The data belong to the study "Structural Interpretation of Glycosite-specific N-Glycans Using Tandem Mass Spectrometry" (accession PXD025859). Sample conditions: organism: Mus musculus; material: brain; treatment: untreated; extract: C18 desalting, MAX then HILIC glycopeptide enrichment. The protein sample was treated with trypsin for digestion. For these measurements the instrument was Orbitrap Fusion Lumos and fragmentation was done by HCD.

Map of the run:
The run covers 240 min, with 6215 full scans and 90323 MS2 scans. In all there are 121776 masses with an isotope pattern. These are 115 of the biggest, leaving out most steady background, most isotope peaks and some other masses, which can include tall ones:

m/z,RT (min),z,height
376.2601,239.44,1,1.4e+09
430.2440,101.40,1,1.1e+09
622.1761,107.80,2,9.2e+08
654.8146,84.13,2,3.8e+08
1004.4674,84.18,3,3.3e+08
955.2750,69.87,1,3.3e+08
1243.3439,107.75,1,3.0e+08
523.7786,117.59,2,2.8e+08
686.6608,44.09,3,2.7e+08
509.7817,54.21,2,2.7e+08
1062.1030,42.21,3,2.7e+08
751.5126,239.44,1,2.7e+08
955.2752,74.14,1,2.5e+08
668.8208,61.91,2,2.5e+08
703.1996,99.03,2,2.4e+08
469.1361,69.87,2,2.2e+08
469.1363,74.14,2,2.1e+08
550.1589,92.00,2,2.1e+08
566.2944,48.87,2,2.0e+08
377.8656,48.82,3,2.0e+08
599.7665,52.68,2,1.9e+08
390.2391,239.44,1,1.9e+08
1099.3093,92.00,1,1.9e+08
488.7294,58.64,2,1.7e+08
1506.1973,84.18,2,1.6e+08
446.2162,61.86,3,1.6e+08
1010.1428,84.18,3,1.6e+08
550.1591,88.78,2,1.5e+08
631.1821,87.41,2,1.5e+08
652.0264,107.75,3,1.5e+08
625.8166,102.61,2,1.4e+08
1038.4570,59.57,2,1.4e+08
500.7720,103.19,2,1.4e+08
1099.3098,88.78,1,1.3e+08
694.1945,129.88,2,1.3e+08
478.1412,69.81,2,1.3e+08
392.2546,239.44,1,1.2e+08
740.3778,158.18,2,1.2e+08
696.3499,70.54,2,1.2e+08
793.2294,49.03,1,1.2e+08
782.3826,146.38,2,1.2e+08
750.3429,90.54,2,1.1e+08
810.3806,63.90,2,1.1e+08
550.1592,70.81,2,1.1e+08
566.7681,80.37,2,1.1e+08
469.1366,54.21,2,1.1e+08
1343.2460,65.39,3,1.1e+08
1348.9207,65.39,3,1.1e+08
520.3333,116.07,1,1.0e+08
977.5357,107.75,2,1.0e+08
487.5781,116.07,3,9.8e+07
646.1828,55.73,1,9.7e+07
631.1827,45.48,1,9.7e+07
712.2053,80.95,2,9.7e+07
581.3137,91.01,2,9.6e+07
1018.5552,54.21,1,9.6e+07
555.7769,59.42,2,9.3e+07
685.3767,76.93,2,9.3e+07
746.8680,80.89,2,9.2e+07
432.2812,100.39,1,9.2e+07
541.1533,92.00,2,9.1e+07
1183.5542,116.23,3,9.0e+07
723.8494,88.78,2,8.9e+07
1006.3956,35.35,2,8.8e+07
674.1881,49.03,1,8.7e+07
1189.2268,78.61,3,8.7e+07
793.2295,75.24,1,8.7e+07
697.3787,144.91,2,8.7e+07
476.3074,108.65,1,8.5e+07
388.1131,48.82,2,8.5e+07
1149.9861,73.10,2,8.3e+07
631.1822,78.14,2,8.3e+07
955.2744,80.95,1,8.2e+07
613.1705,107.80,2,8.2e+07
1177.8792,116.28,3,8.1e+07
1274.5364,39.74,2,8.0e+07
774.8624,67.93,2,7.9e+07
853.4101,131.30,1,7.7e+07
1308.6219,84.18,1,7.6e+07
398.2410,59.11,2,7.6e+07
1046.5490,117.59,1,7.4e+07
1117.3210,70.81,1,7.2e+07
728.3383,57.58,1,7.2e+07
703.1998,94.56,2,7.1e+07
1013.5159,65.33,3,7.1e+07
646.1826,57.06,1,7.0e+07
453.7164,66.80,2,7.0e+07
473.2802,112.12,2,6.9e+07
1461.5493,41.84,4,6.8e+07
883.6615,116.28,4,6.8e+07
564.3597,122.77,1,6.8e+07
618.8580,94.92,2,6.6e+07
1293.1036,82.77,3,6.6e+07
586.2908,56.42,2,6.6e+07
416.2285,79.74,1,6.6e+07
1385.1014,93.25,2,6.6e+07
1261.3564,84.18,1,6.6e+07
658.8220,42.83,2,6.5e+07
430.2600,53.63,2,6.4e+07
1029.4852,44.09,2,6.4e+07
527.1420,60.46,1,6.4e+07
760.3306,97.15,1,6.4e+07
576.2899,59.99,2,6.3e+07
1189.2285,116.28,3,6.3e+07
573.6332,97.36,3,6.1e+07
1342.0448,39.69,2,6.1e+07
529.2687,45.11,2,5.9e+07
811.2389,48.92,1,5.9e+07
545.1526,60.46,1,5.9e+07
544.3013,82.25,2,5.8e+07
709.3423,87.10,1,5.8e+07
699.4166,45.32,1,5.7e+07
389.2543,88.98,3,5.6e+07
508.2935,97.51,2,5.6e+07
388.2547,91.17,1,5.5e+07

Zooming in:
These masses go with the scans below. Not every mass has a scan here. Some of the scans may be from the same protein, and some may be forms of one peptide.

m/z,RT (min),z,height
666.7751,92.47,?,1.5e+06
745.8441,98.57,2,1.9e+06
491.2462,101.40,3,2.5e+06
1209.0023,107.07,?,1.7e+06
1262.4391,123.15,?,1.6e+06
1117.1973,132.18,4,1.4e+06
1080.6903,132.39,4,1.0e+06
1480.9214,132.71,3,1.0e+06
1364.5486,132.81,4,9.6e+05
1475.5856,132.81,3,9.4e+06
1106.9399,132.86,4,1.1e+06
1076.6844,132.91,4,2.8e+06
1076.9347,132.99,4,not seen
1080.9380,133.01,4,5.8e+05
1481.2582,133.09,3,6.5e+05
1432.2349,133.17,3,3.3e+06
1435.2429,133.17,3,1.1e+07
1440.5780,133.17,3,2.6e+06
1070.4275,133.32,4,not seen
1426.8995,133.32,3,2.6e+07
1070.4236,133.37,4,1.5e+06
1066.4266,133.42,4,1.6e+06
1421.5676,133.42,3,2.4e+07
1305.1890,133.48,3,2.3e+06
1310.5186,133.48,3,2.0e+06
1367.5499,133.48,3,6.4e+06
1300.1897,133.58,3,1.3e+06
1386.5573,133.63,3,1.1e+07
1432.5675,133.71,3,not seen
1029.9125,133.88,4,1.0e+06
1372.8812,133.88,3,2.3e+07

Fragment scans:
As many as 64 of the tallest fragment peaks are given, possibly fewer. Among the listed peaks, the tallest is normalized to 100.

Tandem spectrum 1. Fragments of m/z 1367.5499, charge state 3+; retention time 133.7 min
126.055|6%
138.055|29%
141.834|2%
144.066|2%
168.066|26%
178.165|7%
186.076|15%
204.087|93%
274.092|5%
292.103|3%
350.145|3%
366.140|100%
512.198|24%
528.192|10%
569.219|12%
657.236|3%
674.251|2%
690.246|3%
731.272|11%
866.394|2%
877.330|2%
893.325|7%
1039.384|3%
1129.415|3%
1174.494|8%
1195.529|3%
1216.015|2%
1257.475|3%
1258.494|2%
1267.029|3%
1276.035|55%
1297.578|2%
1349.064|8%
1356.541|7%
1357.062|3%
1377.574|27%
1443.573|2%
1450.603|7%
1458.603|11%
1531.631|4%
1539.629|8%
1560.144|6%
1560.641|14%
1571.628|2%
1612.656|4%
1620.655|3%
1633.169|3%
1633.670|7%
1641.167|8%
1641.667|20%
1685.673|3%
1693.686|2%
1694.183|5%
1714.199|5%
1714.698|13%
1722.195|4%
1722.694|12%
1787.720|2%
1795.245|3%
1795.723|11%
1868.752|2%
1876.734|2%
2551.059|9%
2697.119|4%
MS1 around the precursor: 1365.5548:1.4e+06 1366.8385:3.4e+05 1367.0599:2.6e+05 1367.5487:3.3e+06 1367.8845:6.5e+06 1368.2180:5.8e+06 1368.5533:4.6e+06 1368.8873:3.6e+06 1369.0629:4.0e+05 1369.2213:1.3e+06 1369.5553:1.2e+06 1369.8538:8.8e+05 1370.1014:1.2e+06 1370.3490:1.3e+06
Marked peaks: 138.055 -> ox HexNAc fragment, 144.066 -> ox HexNAc fragment, 168.066 -> ox HexNAc-2H2O, 186.076 -> ox HexNAc-H2O, 204.087 -> ox HexNAc, 366.140 -> ox HexHexNAc, 512.198 -> ox HexHexNAcFuc, 528.192 -> ox Hex2HexNAc, 1129.415 -> b9, 1174.494 -> Y0²⁺, 1257.475 -> b10, 1276.035 -> Y1²⁺, 1349.064 -> Y1+Fuc²⁺, 1356.541 -> b11, 1377.574 -> Y2²⁺, 1443.573 -> b12, 1450.603 -> Y2+Fuc²⁺, 1458.603 -> Y3²⁺, 1539.629 -> Y4²⁺, 1571.628 -> b14, 1620.655 -> Y5²⁺, 1685.673 -> b15, 2551.059 -> Y1, 2697.119 -> Y1+Fuc
Potential peptides: {"DEGDYFC(cam)ELQVSGANPMSSNK carrying about 1753 Da of N-glycan of unsettled composition": "highly likely, 90%"}

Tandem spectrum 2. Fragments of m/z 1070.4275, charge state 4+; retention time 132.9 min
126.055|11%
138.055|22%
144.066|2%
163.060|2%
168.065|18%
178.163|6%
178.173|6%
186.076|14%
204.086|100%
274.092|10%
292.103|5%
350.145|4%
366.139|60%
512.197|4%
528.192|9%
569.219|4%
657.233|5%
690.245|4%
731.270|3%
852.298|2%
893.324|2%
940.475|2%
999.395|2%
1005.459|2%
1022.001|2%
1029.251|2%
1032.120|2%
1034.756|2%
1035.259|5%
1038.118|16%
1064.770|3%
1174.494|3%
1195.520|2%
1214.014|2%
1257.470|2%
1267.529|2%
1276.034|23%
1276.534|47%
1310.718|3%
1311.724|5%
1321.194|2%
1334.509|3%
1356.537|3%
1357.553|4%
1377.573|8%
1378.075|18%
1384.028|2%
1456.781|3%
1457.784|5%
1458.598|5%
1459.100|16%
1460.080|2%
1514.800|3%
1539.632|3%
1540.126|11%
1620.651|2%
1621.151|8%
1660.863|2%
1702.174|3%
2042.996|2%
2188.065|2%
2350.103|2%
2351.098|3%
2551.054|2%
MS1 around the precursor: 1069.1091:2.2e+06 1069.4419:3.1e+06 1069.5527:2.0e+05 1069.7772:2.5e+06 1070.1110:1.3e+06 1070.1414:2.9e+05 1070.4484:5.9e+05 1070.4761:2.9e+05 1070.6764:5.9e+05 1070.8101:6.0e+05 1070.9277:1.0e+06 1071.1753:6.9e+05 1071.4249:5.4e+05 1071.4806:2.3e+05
Marked peaks: no assignments
Potential peptides: unassigned

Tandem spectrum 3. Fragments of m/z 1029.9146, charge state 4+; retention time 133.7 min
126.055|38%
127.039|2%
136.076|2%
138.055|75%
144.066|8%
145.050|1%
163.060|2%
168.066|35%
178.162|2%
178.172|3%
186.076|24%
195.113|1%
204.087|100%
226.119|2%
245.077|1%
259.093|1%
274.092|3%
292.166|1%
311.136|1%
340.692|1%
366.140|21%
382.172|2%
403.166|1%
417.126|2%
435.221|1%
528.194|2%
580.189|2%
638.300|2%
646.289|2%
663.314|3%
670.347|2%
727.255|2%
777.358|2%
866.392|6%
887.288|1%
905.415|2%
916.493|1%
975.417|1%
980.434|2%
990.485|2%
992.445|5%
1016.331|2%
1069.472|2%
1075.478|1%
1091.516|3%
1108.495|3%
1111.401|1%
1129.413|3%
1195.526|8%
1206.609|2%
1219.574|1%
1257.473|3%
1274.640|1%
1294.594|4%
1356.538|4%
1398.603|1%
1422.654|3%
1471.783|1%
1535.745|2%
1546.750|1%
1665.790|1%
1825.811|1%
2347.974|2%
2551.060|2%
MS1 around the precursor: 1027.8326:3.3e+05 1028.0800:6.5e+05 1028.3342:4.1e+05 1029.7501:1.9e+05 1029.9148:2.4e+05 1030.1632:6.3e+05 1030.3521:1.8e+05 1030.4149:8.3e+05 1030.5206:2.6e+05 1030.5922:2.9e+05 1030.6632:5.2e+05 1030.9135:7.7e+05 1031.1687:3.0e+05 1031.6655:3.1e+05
Marked peaks: 136.076 -> immonium Y, 138.055 -> ox HexNAc fragment, 144.066 -> ox HexNAc fragment, 168.066 -> ox HexNAc-2H2O, 186.076 -> ox HexNAc-H2O, 204.087 -> ox HexNAc, 245.077 -> b2, 366.140 -> ox HexHexNAc, 403.166 -> int C(cam)EL, 417.126 -> b4, 435.221 -> y4, 528.194 -> ox Hex2HexNAc, 580.189 -> b5, 646.289 -> y6-NH3, 663.314 -> y6, 727.255 -> b6, 777.358 -> y7, 887.288 -> b7, 905.415 -> y9, 975.417 -> y10-NH3, 992.445 -> y10, 1016.331 -> b8, 1091.516 -> y11, 1111.401 -> b9-H2O, 1129.413 -> b9, 1219.574 -> y12, 1257.473 -> b10, 1356.538 -> b11, 2347.974 -> Y0, 2551.060 -> Y1
Potential peptides: {"DEGDYFC(cam)ELQVSGANPMSSNK plus an N-glycan near 1769 Da; its composition is open": "highly likely, 90%"}

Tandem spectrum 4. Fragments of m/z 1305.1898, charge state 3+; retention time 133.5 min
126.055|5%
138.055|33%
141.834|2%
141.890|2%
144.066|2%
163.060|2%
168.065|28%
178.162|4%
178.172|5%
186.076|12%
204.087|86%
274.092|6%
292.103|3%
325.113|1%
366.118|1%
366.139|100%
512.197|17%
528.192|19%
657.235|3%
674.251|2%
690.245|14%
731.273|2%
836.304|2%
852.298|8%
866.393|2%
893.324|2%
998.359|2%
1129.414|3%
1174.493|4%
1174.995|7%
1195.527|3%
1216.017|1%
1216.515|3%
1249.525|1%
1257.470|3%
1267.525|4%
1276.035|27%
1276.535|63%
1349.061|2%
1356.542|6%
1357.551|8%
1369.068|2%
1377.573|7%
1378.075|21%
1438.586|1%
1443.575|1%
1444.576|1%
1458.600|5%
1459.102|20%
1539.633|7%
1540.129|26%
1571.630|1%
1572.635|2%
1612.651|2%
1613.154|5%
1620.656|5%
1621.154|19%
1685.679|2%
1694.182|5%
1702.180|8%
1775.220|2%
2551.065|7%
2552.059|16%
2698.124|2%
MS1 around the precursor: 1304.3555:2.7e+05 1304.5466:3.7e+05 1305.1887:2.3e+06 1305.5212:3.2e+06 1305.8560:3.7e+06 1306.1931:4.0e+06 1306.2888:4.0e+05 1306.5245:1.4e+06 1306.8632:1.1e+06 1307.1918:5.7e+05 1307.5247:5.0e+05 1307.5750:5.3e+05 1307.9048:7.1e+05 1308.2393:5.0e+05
Marked peaks: 138.055 -> ox HexNAc fragment, 144.066 -> ox HexNAc fragment, 168.065 -> ox HexNAc-2H2O, 186.076 -> ox HexNAc-H2O, 204.087 -> ox HexNAc, 366.139 -> ox HexHexNAc, 512.197 -> ox HexHexNAcFuc, 528.192 -> ox Hex2HexNAc, 1129.414 -> b9, 1174.493 -> Y0²⁺, 1174.995 -> Y0²⁺+i, 1257.470 -> b10, 1276.035 -> Y1²⁺, 1276.535 -> Y1²⁺+i, 1349.061 -> Y1+Fuc²⁺, 1356.542 -> b11, 1357.551 -> b11+i, 1377.573 -> Y2²⁺, 1378.075 -> Y2²⁺+i, 1443.575 -> b12, 1444.576 -> b12+i, 1458.600 -> Y3²⁺, 1539.633 -> Y4²⁺, 1571.630 -> b14, 1572.635 -> b14+i, 1620.656 -> Y5²⁺, 1685.679 -> b15, 2551.065 -> Y1, 2552.059 -> Y1+i
Potential peptides: {"DEGDYFC(cam)ELQVSGANPMSSNK with an N-glycan of about 1566 Da, composition not settled": "highly likely, 90%"}

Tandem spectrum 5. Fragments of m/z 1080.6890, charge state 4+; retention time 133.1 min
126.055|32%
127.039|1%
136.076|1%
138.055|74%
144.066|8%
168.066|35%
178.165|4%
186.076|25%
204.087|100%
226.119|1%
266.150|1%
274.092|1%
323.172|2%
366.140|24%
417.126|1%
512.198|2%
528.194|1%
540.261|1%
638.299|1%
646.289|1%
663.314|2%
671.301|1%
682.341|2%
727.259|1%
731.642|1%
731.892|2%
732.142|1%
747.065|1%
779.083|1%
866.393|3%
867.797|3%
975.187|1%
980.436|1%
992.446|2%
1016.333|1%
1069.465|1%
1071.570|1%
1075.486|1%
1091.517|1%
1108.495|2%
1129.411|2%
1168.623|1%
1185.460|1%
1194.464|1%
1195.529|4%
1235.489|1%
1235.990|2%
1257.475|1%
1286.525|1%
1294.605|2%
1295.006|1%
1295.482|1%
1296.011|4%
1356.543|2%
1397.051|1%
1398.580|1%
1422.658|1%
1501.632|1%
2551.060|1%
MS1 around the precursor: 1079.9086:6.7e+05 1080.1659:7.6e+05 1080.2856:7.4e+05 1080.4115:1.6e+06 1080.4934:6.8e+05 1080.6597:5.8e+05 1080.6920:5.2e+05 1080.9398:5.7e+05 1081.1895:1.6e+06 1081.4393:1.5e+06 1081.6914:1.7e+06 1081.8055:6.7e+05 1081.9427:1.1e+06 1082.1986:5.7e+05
Marked peaks: no assignments
Potential peptides: not identified

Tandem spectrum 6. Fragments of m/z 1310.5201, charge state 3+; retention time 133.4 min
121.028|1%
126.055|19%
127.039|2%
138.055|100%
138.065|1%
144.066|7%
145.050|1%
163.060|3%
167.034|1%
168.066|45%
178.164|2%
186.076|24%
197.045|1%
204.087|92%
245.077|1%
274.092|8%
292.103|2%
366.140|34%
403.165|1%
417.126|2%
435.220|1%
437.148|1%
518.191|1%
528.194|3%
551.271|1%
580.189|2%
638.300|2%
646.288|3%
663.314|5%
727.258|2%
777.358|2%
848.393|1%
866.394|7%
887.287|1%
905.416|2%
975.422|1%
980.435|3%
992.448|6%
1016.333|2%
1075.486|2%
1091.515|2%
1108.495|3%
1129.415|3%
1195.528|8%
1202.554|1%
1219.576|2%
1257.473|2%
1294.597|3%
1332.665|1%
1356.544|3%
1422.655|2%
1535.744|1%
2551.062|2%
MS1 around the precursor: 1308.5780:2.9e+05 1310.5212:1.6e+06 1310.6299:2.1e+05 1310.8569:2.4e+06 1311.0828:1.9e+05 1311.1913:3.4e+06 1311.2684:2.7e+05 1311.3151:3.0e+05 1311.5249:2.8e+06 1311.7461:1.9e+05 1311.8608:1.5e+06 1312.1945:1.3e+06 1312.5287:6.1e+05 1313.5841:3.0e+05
Marked peaks: no assignments
Potential peptides: unknown

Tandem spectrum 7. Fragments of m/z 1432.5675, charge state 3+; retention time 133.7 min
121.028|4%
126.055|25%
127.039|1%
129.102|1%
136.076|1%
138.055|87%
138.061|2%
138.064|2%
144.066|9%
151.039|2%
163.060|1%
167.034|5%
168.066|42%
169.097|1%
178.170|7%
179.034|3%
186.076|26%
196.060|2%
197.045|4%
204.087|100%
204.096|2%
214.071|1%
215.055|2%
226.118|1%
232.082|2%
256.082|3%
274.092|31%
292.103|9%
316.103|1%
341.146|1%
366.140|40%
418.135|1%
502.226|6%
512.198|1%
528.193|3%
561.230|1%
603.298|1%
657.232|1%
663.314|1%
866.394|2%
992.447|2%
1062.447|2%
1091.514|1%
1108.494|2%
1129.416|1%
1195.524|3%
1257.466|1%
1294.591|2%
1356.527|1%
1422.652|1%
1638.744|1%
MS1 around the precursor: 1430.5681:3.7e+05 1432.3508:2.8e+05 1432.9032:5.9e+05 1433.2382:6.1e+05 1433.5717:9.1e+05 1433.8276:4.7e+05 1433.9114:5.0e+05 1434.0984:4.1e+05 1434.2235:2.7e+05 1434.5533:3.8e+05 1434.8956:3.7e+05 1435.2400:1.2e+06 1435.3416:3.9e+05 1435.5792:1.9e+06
Marked peaks: no assignments
Potential peptides: none found

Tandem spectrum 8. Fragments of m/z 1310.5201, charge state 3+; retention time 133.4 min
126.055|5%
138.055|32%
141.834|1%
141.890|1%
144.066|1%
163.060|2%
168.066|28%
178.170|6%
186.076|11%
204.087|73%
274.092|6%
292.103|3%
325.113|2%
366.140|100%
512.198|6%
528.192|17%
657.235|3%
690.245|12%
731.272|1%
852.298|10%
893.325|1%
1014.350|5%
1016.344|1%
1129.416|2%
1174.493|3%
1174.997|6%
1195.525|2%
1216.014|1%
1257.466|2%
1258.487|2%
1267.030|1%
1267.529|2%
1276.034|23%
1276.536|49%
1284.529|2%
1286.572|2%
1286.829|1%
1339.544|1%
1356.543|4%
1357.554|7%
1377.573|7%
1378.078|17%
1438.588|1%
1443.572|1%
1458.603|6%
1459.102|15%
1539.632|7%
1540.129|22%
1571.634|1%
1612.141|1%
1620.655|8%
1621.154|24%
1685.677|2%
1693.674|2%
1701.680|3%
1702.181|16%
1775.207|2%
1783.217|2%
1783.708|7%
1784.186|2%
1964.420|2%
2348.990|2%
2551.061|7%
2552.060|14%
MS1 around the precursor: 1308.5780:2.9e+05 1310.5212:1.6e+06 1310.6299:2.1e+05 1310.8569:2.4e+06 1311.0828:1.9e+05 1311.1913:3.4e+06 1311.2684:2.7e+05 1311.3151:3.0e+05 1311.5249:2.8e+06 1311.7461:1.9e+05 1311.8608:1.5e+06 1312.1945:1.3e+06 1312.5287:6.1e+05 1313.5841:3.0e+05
Marked peaks: 138.055 -> ox HexNAc fragment, 144.066 -> ox HexNAc fragment, 168.066 -> ox HexNAc-2H2O, 186.076 -> ox HexNAc-H2O, 204.087 -> ox HexNAc, 366.140 -> ox HexHexNAc, 528.192 -> ox Hex2HexNAc, 1129.416 -> b9, 1174.493 -> Y0²⁺, 1174.997 -> Y0²⁺+i, 1257.466 -> b10, 1276.034 -> Y1²⁺, 1276.536 -> Y1²⁺+i, 1356.543 -> b11, 1357.554 -> b11+i, 1377.573 -> Y2²⁺, 1378.078 -> Y2²⁺+i, 1443.572 -> b12, 1458.603 -> Y3²⁺, 1459.102 -> Y3²⁺+i, 1539.632 -> Y4²⁺, 1540.129 -> Y4²⁺+i, 1571.634 -> b14, 1620.655 -> Y5²⁺, 1621.154 -> Y5²⁺+i, 1685.677 -> b15, 2551.061 -> Y1, 2552.060 -> Y1+i
Potential peptides: {"DEGDYFC(cam)ELQVSGANPMSSNK carrying about 1582 Da of N-glycan of unsettled composition": "highly likely, 90%"}

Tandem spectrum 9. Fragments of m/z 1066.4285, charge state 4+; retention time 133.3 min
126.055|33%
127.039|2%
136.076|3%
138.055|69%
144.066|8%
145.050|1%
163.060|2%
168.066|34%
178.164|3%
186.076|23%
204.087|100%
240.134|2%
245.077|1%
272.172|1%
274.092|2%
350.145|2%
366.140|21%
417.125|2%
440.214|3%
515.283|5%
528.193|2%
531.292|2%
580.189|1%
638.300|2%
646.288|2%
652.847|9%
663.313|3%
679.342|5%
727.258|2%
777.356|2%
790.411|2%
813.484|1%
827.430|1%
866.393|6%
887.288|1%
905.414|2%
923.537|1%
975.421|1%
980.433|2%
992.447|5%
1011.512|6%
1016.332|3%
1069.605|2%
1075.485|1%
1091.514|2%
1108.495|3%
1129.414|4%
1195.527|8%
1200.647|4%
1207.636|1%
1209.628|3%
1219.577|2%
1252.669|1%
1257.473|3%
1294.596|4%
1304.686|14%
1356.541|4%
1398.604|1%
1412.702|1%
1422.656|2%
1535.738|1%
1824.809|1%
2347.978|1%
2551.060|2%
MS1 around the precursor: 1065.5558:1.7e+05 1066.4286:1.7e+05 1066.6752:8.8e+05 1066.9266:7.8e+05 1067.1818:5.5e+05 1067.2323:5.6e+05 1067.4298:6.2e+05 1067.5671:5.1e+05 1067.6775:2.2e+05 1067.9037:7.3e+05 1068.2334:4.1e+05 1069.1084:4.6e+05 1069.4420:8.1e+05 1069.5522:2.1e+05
Marked peaks: 136.076 -> immonium Y, 138.055 -> ox HexNAc fragment, 144.066 -> ox HexNAc fragment, 168.066 -> ox HexNAc-2H2O, 186.076 -> ox HexNAc-H2O, 204.087 -> ox HexNAc, 245.077 -> b2, 366.140 -> ox HexHexNAc, 417.125 -> b4, 528.193 -> ox Hex2HexNAc, 580.189 -> b5, 646.288 -> y6-NH3, 663.313 -> y6, 727.258 -> b6, 777.356 -> y7, 887.288 -> b7, 905.414 -> y9, 975.421 -> y10-NH3, 992.447 -> y10, 1016.332 -> b8, 1091.514 -> y11, 1129.414 -> b9, 1219.577 -> y12, 1257.473 -> b10, 1356.541 -> b11, 2347.978 -> Y0, 2551.060 -> Y1
Potential peptides: {"DEGDYFC(cam)ELQVSGANPMSSNK with an N-glycan of about 1915 Da, composition not settled": "highly likely, 90%"}

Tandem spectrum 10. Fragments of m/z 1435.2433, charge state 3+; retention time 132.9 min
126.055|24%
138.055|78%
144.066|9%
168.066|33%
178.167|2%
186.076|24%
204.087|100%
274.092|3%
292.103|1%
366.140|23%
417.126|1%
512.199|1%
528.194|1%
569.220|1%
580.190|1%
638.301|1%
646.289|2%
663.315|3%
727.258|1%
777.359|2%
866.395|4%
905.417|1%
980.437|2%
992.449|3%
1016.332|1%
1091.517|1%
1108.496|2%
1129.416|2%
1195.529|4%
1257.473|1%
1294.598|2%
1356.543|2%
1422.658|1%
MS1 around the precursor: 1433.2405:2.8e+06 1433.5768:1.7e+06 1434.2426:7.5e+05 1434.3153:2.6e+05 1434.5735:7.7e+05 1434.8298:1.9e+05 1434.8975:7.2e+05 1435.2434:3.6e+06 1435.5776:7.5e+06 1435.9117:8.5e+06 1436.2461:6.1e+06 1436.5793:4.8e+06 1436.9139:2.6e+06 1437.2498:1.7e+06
Marked peaks: no assignments
Potential peptides: unidentified

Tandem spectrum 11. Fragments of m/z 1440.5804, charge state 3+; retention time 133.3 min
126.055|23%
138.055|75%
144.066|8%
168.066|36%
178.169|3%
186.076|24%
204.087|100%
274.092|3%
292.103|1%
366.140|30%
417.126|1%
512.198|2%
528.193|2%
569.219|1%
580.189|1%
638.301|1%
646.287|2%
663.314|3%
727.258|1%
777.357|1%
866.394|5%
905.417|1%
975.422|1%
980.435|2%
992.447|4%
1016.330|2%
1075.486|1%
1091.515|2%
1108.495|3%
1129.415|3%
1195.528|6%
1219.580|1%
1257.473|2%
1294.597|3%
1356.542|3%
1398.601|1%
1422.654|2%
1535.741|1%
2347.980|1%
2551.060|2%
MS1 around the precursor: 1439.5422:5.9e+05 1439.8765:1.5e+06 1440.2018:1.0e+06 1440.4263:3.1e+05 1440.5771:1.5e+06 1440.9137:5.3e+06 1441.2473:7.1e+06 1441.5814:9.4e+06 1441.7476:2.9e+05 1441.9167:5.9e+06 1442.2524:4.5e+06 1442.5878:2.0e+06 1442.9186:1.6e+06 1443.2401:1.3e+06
Marked peaks: 138.055 -> ox HexNAc fragment, 144.066 -> ox HexNAc fragment, 168.066 -> ox HexNAc-2H2O, 186.076 -> ox HexNAc-H2O, 204.087 -> ox HexNAc, 366.140 -> ox HexHexNAc, 417.126 -> b4, 512.198 -> ox HexHexNAcFuc, 528.193 -> ox Hex2HexNAc, 580.189 -> b5, 646.287 -> y6-NH3, 663.314 -> y6, 727.258 -> b6, 777.357 -> y7, 905.417 -> y9, 975.422 -> y10-NH3, 992.447 -> y10, 1016.330 -> b8, 1091.515 -> y11, 1129.415 -> b9, 1219.580 -> y12, 1257.473 -> b10, 1356.542 -> b11, 2347.980 -> Y0, 2551.060 -> Y1
Potential peptides: {"DEGDYFC(cam)ELQVSGANPMSSNK, glycosylated (about 1972 Da of glycan, composition uncertain)": "highly likely, 90%"}

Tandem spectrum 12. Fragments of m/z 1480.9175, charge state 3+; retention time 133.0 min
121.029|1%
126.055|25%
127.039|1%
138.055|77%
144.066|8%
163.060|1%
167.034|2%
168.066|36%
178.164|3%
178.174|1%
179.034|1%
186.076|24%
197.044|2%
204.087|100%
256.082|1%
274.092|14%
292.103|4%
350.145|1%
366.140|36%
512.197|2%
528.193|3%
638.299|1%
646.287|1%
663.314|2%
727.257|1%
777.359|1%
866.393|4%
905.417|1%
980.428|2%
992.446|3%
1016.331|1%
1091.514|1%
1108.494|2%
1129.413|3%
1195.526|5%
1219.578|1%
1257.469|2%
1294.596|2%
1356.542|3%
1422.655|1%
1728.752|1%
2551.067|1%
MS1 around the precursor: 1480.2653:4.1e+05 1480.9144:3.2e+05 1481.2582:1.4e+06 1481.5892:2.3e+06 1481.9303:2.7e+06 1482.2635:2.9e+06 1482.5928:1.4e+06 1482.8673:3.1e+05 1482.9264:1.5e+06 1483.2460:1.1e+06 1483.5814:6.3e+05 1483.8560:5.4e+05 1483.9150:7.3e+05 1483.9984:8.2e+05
Marked peaks: no assignments
Potential peptides: no confident match

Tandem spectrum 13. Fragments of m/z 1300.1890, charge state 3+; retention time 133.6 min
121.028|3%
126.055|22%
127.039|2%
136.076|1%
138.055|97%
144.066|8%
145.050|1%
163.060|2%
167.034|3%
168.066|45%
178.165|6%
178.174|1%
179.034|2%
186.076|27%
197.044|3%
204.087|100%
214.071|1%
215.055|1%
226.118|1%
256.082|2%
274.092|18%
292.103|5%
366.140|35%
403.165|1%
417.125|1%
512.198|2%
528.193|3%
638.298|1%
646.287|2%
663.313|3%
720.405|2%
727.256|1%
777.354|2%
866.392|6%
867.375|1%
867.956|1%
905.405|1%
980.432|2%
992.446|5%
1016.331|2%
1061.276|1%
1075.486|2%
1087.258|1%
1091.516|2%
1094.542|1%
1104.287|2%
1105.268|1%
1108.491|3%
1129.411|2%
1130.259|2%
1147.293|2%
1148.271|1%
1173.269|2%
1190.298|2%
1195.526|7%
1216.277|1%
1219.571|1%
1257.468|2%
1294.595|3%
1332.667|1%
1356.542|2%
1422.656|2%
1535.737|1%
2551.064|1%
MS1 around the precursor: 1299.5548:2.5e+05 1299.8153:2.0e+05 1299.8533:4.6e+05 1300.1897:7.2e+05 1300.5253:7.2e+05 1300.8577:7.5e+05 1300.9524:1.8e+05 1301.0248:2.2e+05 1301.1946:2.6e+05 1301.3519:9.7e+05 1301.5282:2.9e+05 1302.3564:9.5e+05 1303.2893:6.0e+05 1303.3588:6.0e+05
Marked peaks: no assignments
Potential peptides: no confident match

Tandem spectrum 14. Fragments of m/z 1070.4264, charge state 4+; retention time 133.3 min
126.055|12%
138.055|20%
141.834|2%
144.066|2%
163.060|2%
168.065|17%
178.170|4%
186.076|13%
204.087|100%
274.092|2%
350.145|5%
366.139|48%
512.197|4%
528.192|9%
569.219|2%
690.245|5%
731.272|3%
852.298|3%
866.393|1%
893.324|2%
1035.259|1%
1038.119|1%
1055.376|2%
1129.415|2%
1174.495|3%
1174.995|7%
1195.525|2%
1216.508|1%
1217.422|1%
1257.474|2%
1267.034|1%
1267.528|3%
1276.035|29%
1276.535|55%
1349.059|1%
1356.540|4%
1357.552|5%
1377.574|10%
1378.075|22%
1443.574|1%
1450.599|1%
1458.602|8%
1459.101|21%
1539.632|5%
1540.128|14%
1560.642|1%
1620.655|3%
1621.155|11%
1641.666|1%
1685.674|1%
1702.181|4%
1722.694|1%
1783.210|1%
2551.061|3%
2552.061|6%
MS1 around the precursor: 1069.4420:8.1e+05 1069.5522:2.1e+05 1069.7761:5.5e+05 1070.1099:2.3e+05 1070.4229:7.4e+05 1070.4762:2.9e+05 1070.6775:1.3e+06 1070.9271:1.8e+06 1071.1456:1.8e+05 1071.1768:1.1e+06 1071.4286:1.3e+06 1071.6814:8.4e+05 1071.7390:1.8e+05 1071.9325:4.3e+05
Marked peaks: 138.055 -> ox HexNAc fragment, 144.066 -> ox HexNAc fragment, 168.065 -> ox HexNAc-2H2O, 186.076 -> ox HexNAc-H2O, 204.087 -> ox HexNAc, 366.139 -> ox HexHexNAc, 512.197 -> ox HexHexNAcFuc, 528.192 -> ox Hex2HexNAc, 1129.415 -> b9, 1174.495 -> Y0²⁺, 1174.995 -> Y0²⁺+i, 1257.474 -> b10, 1276.035 -> Y1²⁺, 1276.535 -> Y1²⁺+i, 1349.059 -> Y1+Fuc²⁺, 1356.540 -> b11, 1357.552 -> b11+i, 1377.574 -> Y2²⁺, 1378.075 -> Y2²⁺+i, 1443.574 -> b12, 1450.599 -> Y2+Fuc²⁺, 1458.602 -> Y3²⁺, 1459.101 -> Y3²⁺+i, 1539.632 -> Y4²⁺, 1540.128 -> Y4²⁺+i, 1620.655 -> Y5²⁺, 1621.155 -> Y5²⁺+i, 1685.674 -> b15, 2551.061 -> Y1, 2552.061 -> Y1+i
Potential peptides: {"DEGDYFC(cam)ELQVSGANPMSSN(HexNAc4Hex6Fuc1)K": "highly likely, 90%"}

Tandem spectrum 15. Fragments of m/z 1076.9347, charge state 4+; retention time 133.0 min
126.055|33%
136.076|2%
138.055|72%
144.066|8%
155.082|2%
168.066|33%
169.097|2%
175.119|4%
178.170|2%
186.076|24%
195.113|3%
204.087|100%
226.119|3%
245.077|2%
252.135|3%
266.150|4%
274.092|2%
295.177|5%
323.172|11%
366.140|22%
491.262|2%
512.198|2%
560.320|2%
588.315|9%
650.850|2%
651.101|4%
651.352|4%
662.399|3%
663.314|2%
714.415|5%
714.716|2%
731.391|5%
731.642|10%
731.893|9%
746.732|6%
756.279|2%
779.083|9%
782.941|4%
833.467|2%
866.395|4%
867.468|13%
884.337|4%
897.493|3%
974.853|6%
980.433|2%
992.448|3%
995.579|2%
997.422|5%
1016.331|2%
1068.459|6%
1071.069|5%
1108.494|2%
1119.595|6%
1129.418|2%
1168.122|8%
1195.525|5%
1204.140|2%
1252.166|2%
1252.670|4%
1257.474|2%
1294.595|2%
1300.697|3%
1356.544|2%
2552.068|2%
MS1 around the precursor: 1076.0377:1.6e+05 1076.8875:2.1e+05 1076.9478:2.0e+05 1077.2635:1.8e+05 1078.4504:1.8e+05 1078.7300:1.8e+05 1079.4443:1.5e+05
Marked peaks: no assignments
Potential peptides: not identified

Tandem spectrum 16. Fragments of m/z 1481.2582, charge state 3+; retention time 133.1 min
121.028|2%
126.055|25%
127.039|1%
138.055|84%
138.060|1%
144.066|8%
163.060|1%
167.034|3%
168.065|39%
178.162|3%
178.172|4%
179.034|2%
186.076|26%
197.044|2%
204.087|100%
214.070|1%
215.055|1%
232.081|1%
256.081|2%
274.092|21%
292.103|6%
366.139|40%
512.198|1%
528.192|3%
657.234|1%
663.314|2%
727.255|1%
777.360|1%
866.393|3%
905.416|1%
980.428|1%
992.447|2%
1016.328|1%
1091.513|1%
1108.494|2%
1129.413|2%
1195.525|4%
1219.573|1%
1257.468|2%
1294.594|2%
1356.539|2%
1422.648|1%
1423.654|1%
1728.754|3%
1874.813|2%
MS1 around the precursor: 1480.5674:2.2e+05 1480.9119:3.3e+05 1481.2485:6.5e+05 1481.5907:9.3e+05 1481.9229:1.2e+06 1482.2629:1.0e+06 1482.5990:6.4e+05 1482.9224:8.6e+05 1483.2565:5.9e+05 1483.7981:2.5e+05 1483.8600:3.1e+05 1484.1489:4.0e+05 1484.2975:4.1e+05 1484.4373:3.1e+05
Marked peaks: no assignments
Potential peptides: unknown

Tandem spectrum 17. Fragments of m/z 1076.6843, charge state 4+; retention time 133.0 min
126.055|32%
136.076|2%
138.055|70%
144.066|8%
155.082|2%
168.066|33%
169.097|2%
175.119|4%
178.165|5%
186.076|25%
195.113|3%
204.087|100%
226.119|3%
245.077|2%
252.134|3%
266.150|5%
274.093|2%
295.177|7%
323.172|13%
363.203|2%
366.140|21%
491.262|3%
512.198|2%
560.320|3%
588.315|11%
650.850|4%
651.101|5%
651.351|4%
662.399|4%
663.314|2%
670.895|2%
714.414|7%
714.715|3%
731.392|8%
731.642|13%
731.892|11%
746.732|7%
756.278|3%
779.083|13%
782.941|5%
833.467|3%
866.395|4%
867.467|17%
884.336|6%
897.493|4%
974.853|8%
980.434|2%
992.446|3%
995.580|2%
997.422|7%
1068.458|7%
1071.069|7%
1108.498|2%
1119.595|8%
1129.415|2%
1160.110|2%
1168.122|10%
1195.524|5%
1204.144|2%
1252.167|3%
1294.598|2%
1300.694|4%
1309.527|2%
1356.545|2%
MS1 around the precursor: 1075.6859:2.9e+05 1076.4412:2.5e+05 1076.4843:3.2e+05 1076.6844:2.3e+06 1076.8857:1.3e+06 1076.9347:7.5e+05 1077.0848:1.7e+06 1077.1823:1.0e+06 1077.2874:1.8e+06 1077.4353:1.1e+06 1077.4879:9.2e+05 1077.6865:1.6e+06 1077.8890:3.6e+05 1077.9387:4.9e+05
Marked peaks: no assignments
Potential peptides: no confident match

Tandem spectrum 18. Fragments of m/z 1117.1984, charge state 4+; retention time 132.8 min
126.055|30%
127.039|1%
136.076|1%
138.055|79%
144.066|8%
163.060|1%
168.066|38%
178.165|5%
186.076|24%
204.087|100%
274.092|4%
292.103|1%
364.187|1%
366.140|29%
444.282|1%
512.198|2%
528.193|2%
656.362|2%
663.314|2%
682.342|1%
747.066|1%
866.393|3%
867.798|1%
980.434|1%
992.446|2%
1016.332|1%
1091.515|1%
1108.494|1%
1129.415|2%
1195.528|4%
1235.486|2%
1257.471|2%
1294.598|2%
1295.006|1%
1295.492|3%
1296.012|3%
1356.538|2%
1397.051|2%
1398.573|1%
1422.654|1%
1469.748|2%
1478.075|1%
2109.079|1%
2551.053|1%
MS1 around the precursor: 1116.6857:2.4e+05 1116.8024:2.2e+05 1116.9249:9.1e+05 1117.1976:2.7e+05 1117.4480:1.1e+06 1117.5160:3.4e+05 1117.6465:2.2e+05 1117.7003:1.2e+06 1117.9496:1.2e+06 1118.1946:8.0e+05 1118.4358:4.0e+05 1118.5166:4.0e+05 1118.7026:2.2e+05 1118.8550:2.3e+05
Marked peaks: no assignments
Potential peptides: unassigned

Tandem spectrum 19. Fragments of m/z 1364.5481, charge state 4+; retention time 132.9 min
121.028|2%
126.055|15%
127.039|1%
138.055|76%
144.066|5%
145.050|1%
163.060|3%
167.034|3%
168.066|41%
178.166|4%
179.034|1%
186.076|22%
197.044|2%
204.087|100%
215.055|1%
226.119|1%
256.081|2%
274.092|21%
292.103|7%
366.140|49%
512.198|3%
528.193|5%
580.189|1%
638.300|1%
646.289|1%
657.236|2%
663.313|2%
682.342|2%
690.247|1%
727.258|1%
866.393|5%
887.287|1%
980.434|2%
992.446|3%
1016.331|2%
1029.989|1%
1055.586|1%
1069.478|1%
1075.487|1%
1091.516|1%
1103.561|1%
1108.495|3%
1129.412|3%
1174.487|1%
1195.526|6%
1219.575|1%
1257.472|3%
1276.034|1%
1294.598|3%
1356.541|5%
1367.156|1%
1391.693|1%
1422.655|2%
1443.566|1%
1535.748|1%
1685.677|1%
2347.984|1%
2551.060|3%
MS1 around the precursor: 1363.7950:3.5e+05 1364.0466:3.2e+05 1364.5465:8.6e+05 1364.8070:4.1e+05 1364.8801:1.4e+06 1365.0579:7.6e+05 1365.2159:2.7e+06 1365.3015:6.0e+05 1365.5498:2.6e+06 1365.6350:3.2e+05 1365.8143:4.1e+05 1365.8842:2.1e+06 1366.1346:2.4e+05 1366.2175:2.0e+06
Marked peaks: 138.055 -> ox HexNAc fragment, 144.066 -> ox HexNAc fragment, 168.066 -> ox HexNAc-2H2O, 186.076 -> ox HexNAc-H2O, 204.087 -> ox HexNAc, 274.092 -> ox NeuAc-H2O, 292.103 -> ox NeuAc, 366.140 -> ox HexHexNAc, 512.198 -> ox HexHexNAcFuc, 528.193 -> ox Hex2HexNAc, 580.189 -> b5, 646.289 -> y6-NH3, 657.236 -> ox HexHexNAcNeuAc, 663.313 -> y6, 727.258 -> b6, 887.287 -> b7, 992.446 -> y10, 1016.331 -> b8, 1091.516 -> y11, 1129.412 -> b9, 1174.487 -> Y0²⁺, 1219.575 -> y12, 1257.472 -> b10, 1276.034 -> Y1²⁺, 1356.541 -> b11, 1443.566 -> b12, 1685.677 -> b15, 2347.984 -> Y0, 2551.060 -> Y1
Potential peptides: {"DEGDYFC(cam)ELQVSGANPMSSNK with an N-glycan of about 3106 Da, composition not settled, taking the precursor as the M+1 isotope peak": "highly likely, 90%"}

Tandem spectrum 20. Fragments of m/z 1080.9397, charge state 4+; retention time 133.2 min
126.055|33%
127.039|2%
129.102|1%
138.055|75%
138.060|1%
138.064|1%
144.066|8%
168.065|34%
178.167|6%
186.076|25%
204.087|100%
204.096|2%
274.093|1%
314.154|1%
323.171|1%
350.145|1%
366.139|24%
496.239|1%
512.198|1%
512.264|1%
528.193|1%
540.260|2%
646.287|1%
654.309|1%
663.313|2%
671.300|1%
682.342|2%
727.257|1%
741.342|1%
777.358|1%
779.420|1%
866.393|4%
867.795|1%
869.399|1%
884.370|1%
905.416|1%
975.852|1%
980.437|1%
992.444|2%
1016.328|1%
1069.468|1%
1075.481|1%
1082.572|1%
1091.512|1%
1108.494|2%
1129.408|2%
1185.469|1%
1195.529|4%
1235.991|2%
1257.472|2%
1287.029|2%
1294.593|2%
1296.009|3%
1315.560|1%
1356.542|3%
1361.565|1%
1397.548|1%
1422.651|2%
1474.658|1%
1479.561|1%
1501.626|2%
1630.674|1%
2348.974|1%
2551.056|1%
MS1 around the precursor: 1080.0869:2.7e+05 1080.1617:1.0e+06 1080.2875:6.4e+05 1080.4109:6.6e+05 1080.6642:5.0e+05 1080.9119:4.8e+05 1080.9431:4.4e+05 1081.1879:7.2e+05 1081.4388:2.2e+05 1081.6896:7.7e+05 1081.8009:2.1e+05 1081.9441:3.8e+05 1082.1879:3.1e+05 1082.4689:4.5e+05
Marked peaks: no assignments
Potential peptides: unassigned

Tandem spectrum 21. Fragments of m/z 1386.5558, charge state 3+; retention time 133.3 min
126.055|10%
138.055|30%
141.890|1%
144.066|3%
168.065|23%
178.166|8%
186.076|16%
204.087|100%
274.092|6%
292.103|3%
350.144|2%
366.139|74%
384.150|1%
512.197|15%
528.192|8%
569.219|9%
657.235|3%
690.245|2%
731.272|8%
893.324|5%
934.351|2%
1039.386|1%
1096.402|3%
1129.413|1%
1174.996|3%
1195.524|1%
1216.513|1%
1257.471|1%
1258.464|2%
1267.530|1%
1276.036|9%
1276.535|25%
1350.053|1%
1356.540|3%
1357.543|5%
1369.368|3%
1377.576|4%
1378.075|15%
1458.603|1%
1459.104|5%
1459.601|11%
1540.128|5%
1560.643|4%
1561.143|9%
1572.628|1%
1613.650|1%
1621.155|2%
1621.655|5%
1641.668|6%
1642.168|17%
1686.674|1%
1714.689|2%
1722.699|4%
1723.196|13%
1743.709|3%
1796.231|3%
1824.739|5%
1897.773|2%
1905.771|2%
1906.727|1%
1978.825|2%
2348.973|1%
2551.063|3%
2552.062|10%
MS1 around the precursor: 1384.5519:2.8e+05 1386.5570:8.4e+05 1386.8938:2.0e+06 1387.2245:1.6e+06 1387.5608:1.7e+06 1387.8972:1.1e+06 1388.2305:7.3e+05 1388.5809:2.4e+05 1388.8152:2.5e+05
Marked peaks: no assignments
Potential peptides: none found

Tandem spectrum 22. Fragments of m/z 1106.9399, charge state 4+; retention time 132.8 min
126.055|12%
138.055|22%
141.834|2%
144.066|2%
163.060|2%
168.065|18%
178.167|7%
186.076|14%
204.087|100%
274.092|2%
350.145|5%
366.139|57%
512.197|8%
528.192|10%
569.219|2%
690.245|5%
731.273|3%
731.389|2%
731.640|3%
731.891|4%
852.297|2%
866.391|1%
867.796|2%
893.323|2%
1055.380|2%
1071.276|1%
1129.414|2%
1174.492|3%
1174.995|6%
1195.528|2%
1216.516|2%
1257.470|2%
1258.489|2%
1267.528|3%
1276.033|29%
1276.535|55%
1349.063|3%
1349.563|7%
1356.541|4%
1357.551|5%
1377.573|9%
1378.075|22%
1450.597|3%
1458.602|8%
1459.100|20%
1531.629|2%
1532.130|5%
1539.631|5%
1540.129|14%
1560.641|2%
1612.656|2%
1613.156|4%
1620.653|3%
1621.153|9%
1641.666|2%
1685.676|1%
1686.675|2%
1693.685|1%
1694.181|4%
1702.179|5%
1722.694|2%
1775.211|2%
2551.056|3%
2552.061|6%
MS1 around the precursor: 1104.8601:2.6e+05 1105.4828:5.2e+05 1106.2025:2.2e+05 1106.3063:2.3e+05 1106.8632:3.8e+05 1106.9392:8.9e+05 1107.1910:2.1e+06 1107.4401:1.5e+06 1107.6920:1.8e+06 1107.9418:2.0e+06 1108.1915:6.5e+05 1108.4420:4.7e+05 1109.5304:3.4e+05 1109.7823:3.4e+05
Marked peaks: 138.055 -> ox HexNAc fragment, 144.066 -> ox HexNAc fragment, 168.065 -> ox HexNAc-2H2O, 186.076 -> ox HexNAc-H2O, 204.087 -> ox HexNAc, 366.139 -> ox HexHexNAc, 512.197 -> ox HexHexNAcFuc, 528.192 -> ox Hex2HexNAc, 1129.414 -> b9, 1174.492 -> Y0²⁺, 1174.995 -> Y0²⁺+i, 1257.470 -> b10, 1276.033 -> Y1²⁺, 1276.535 -> Y1²⁺+i, 1349.063 -> Y1+Fuc²⁺, 1349.563 -> Y1+Fuc²⁺+i, 1356.541 -> b11, 1357.551 -> b11+i, 1377.573 -> Y2²⁺, 1378.075 -> Y2²⁺+i, 1450.597 -> Y2+Fuc²⁺, 1458.602 -> Y3²⁺, 1459.100 -> Y3²⁺+i, 1539.631 -> Y4²⁺, 1540.129 -> Y4²⁺+i, 1620.653 -> Y5²⁺, 1621.153 -> Y5²⁺+i, 1685.676 -> b15, 1686.675 -> b15+i, 2551.056 -> Y1, 2552.061 -> Y1+i
Potential peptides: {"DEGDYFC(cam)ELQVSGANPMSSNK carrying about 2077 Da of N-glycan of unsettled composition": "highly likely, 90%"}

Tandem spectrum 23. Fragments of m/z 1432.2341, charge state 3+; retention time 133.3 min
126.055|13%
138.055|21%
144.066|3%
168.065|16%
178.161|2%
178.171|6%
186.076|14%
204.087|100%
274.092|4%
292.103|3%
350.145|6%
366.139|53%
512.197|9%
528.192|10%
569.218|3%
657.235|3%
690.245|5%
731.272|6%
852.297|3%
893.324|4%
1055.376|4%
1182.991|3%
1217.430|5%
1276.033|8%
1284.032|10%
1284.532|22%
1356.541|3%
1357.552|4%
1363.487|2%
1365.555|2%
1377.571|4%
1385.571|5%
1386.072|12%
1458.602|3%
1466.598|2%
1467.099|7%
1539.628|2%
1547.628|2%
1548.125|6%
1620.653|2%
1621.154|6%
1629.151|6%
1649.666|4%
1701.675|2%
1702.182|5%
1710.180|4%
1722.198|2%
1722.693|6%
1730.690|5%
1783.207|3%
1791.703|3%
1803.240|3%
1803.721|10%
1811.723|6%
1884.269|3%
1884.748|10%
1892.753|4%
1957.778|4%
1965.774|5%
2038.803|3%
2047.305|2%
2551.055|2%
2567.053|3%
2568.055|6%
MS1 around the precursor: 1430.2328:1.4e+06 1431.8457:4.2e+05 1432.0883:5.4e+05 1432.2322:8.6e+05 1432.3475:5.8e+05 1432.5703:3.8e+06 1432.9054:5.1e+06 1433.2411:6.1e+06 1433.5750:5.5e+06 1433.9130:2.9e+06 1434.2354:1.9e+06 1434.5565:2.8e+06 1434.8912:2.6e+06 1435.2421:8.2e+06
Marked peaks: no assignments
Potential peptides: unidentified

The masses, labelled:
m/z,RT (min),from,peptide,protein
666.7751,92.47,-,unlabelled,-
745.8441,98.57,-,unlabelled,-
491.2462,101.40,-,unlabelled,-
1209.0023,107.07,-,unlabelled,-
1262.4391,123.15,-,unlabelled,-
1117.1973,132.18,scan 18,unlabelled,-
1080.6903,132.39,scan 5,unlabelled,-
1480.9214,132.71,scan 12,unlabelled,-
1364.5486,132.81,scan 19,"DEGDYFC(cam)ELQVSGANPMSSNK carrying about 3106 Da of N-glycan of unsettled composition, taking the precursor as the M+1 isotope peak",Thy1
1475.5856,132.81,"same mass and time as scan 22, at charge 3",DEGDYFC(cam)ELQVSGANPMSSNK plus an N-glycan near 2077 Da; its composition is open,Thy1
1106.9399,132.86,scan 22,"DEGDYFC(cam)ELQVSGANPMSSNK, glycosylated (about 2077 Da of glycan, composition uncertain)",Thy1
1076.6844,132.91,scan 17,unlabelled,-
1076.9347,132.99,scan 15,unlabelled,-
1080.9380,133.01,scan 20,unlabelled,-
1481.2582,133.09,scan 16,unlabelled,-
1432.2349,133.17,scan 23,unlabelled,-
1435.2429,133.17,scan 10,unlabelled,-
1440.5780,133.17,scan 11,"DEGDYFC(cam)ELQVSGANPMSSNK with an N-glycan of about 1972 Da, composition not settled",Thy1
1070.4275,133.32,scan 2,unlabelled,-
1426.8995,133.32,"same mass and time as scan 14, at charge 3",DEGDYFC(cam)ELQVSGANPMSSN(HexNAc4Hex6Fuc1)K,Thy1
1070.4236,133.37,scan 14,DEGDYFC(cam)ELQVSGANPMSSN(HexNAc4Hex6Fuc1)K,Thy1
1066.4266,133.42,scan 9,DEGDYFC(cam)ELQVSGANPMSSNK plus an N-glycan near 1915 Da; its composition is open,Thy1
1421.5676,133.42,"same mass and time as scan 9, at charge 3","DEGDYFC(cam)ELQVSGANPMSSNK with an N-glycan of about 1915 Da, composition not settled",Thy1
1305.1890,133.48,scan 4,"DEGDYFC(cam)ELQVSGANPMSSNK with an N-glycan of about 1566 Da, composition not settled",Thy1
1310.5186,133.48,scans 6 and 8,DEGDYFC(cam)ELQVSGANPMSSNK plus an N-glycan near 1582 Da; its composition is open,Thy1
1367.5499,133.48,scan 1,"DEGDYFC(cam)ELQVSGANPMSSNK with an N-glycan of about 1753 Da, composition not settled",Thy1
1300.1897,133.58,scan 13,unlabelled,-
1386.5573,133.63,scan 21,unlabelled,-
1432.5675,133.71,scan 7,unlabelled,-
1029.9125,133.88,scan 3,"DEGDYFC(cam)ELQVSGANPMSSNK, glycosylated (about 1769 Da of glycan, composition uncertain)",Thy1
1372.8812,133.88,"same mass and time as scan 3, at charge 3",DEGDYFC(cam)ELQVSGANPMSSNK carrying about 1769 Da of N-glycan of unsettled composition,Thy1